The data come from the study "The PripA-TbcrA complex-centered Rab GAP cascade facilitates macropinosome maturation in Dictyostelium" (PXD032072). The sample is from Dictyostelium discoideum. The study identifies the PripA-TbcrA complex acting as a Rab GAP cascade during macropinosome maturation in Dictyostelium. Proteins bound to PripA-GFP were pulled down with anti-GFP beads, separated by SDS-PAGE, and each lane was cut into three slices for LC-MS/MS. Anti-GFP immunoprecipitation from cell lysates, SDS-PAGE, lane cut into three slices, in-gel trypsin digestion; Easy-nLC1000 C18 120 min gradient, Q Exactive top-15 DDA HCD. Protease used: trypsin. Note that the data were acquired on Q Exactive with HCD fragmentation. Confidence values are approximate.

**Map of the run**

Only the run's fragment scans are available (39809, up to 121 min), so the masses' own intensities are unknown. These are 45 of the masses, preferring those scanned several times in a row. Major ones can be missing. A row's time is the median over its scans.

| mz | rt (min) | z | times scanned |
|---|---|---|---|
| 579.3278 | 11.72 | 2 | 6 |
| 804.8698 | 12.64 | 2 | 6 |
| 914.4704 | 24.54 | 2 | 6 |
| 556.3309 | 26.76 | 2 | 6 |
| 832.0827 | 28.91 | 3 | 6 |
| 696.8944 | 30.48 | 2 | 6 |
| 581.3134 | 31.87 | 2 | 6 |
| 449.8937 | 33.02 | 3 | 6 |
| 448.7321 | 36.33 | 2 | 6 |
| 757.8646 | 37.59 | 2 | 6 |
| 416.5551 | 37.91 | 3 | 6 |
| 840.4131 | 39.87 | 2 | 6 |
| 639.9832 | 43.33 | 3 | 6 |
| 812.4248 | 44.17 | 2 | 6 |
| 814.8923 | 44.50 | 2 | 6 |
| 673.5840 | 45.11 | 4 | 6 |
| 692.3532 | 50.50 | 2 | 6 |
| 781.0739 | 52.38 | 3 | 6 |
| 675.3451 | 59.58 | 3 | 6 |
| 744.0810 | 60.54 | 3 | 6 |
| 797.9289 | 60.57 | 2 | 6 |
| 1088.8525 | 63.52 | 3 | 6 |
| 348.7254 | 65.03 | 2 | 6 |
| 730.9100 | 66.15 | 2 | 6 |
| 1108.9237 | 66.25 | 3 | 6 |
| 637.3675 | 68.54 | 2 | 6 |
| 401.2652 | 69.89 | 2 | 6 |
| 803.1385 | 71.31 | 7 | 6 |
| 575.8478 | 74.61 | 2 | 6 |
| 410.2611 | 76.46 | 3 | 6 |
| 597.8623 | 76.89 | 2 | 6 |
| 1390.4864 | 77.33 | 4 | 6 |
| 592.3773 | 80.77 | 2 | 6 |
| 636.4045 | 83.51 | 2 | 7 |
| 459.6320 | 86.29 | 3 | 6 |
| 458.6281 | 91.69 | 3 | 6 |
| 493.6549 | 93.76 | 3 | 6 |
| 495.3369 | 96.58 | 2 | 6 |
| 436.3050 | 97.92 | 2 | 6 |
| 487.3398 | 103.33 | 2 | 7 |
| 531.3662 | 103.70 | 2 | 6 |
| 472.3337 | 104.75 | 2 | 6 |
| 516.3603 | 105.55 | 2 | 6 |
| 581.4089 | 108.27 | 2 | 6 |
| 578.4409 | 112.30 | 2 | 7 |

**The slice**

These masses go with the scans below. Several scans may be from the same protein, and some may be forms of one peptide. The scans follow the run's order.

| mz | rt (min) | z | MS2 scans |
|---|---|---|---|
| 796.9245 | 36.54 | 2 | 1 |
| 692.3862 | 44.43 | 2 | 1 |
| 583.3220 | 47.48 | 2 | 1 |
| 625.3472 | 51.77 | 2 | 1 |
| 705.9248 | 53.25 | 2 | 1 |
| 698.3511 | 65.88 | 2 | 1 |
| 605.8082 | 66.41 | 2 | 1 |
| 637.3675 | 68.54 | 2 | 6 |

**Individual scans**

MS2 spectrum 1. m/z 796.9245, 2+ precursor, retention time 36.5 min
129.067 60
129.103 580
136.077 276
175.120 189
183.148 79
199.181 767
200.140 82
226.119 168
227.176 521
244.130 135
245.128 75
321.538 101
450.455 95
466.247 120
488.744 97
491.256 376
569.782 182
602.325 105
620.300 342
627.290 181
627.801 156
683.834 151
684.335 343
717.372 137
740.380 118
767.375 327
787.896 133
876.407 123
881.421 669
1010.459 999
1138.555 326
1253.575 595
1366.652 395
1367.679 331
Best hit: LLLDKENFETQSR
Est. probability: 99%
Protein: Probable serine/threonine-protein kinase nek2 (nek2, Q55BN8)
Matched peaks:
175.120 → y1
491.256 → y4
620.300 → y5
767.375 → y6
881.421 → y7
1010.459 → y8
1138.555 → y9
569.782 → y9²⁺
1253.575 → y10
627.290 → y10²⁺
1366.652 → y11
683.834 → y11²⁺
740.380 → y12²⁺
227.176 → b2
602.325 → b10²⁺
245.128 → y2-NH3
199.181 → a2
244.130 → internal DK

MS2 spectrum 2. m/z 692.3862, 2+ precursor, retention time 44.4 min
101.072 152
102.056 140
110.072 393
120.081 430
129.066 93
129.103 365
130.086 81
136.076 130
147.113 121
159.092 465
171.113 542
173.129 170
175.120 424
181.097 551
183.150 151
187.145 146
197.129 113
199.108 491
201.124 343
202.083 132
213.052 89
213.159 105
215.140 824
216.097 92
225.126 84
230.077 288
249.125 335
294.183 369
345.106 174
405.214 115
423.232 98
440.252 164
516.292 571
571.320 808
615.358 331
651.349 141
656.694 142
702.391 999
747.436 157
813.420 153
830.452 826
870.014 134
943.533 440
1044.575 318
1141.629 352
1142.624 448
Best hit: EIPTIQSVGGGGIR
Est. probability: 99%
Protein: Amidinotransferase (DDB_G0272322, Q86KZ6)
Matched peaks:
175.120 → y1
516.292 → y6
615.358 → y7
702.391 → y8
830.452 → y9
943.533 → y10
1044.575 → y11
1141.629 → y12
571.320 → y12²⁺
813.420 → y9-NH3
225.126 → b2-H2O
102.056 → a1
215.140 → a2
171.113 → internal GI
181.097 → internal PT-H2O
199.108 → internal PT
216.097 → internal QS
440.252 → internal PTIQ
101.072 → Q immonium
1142.624 → y12 isotope

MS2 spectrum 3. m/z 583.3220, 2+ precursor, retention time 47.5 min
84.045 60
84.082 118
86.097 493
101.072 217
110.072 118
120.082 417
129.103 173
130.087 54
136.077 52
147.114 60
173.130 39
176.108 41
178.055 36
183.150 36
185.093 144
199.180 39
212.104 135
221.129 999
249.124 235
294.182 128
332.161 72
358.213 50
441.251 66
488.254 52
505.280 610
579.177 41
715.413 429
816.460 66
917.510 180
Best hit: TFTTPLPNFK
Est. probability: 99%
Protein: Probable serine/threonine-protein kinase nek2 (nek2, Q55BN8)
Matched peaks:
147.114 → y1
294.182 → y2
505.280 → y4
715.413 → y6
358.213 → y6²⁺
816.460 → y7
917.510 → y8
249.124 → b2
129.103 → y1-H2O
130.087 → y1-NH3
488.254 → y4-NH3
332.161 → b3-H2O
221.129 → a2
212.104 → internal PN
84.082 → K-NH3 immonium
86.097 → L/I immonium
120.082 → F immonium

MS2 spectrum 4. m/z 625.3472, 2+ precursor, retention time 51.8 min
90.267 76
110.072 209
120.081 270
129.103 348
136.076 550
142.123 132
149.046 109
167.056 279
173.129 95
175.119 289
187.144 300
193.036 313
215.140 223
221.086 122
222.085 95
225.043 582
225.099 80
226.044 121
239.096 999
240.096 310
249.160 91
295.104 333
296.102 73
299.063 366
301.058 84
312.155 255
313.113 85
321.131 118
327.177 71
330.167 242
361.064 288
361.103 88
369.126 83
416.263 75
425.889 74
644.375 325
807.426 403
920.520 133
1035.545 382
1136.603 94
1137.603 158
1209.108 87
Best hit: ITDLYEVLQR
Est. probability: 99%
Protein: Vacuolar proton translocating ATPase 100 kDa subunit (vatM, Q54E04)
Matched peaks:
175.119 → y1
416.263 → y3
644.375 → y5
807.426 → y6
920.520 → y7
1035.545 → y8
1136.603 → y9
215.140 → b2
330.167 → b3
312.155 → b3-H2O
187.144 → a2
136.076 → Y immonium

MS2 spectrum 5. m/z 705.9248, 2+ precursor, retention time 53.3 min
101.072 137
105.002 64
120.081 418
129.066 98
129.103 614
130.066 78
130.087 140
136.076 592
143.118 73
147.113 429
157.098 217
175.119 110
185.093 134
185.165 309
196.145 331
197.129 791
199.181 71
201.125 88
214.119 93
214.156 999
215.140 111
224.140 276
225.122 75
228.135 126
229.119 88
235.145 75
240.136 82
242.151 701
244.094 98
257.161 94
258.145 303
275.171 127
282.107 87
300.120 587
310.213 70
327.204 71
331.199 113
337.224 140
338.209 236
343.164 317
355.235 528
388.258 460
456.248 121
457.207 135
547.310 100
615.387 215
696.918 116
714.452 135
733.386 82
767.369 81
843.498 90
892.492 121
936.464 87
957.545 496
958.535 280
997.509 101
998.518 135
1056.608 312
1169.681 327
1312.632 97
Best hit: QLLVNEVNILQK
Est. probability: 99%
Protein: Probable serine/threonine-protein kinase nek2 (nek2, Q55BN8)
Matched peaks:
147.113 → y1
275.171 → y2
388.258 → y3
615.387 → y5
714.452 → y6
843.498 → y7
957.545 → y8
1056.608 → y9
1169.681 → y10
242.151 → b2
355.235 → b3
129.103 → y1-H2O
130.087 → y1-NH3
257.161 → y2-H2O
258.145 → y2-NH3
224.140 → b2-H2O
225.122 → b2-NH3
337.224 → b3-H2O
338.209 → b3-NH3
892.492 → b8-H2O
101.072 → a1
214.156 → a2
696.918 → precursor-H2O²⁺
201.125 → internal EV-CO
214.119 → internal VN
228.135 → internal NI
229.119 → internal EV
244.094 → internal NE
327.204 → internal LVN
343.164 → internal VNE
456.248 → internal LVNE
457.207 → internal NEVN

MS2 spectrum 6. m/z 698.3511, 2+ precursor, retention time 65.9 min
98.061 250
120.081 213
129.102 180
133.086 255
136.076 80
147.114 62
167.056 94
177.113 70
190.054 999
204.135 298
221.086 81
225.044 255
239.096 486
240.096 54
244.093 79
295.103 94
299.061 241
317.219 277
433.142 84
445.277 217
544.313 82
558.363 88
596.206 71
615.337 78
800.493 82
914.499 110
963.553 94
Best hit: (ac)-M(ox)DQYEILGALGK
Est. probability: 99%
Protein: Probable serine/threonine-protein kinase nek2 (nek2, Q55BN8)
Matched peaks:
147.114 → y1
204.135 → y2
317.219 → y3
445.277 → y5
558.363 → y6
800.493 → y8
963.553 → y9
190.054 → b1
433.142 → b3
596.206 → b4
129.102 → y1-H2O
244.093 → internal DQ
136.076 → Y immonium

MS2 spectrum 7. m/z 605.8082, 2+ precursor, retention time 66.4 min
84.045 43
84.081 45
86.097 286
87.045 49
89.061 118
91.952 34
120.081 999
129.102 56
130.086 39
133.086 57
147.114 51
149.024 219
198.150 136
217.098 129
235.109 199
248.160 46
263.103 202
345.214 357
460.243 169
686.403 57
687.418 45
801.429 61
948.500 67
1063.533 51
Best hit: FDFDILDPTK
Est. probability: 99%
Protein: Catalase-B (catB, Q55DH8)
Matched peaks:
147.114 → y1
248.160 → y2
345.214 → y3
460.243 → y4
686.403 → y6
801.429 → y7
948.500 → y8
1063.533 → y9
263.103 → b2
129.102 → y1-H2O
130.086 → y1-NH3
235.109 → a2
84.081 → K-NH3 immonium
86.097 → L/I immonium
120.081 → F immonium

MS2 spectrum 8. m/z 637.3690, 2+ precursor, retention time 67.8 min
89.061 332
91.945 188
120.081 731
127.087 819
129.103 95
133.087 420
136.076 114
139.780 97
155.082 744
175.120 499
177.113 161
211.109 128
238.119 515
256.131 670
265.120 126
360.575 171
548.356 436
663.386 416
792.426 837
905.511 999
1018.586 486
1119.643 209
Best hit: no reliable match

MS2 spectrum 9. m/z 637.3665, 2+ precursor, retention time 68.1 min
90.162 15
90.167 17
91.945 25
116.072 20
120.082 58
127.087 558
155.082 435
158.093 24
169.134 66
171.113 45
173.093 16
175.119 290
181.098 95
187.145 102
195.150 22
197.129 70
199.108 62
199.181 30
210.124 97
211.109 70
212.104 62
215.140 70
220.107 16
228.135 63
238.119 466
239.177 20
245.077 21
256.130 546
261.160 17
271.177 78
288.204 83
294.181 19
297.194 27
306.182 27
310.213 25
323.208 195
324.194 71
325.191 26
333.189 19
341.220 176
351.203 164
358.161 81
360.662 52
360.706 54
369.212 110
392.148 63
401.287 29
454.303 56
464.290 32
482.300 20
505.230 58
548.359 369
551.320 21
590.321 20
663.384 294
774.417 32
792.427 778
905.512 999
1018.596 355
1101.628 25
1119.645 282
Best hit: not identified

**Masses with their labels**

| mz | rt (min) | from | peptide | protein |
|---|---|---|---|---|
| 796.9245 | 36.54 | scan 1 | LLLDKENFETQSR | nek2 |
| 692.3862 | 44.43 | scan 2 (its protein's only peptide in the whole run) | EIPTIQSVGGGGIR | Amidinotransferase (Q86KZ6) (rests on one peptide) |
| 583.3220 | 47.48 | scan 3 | TFTTPLPNFK | nek2 |
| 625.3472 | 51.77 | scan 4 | ITDLYEVLQR | vatM |
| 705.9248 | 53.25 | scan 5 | QLLVNEVNILQK | nek2 |
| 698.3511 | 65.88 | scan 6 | (ac)-M(ox)DQYEILGALGK | nek2 |
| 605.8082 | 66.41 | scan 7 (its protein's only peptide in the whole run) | FDFDILDPTK | catB (rests on one peptide) |
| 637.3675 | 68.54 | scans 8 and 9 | unassigned | - |

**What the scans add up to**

- Scans 1, 3, 5 and 6: 4 peptides of Probable serine/threonine-protein kinase nek2 (nek2, Q55BN8). These scans cover residues 1-12, 46-57, 321-333 and 409-418 of its 418 residues.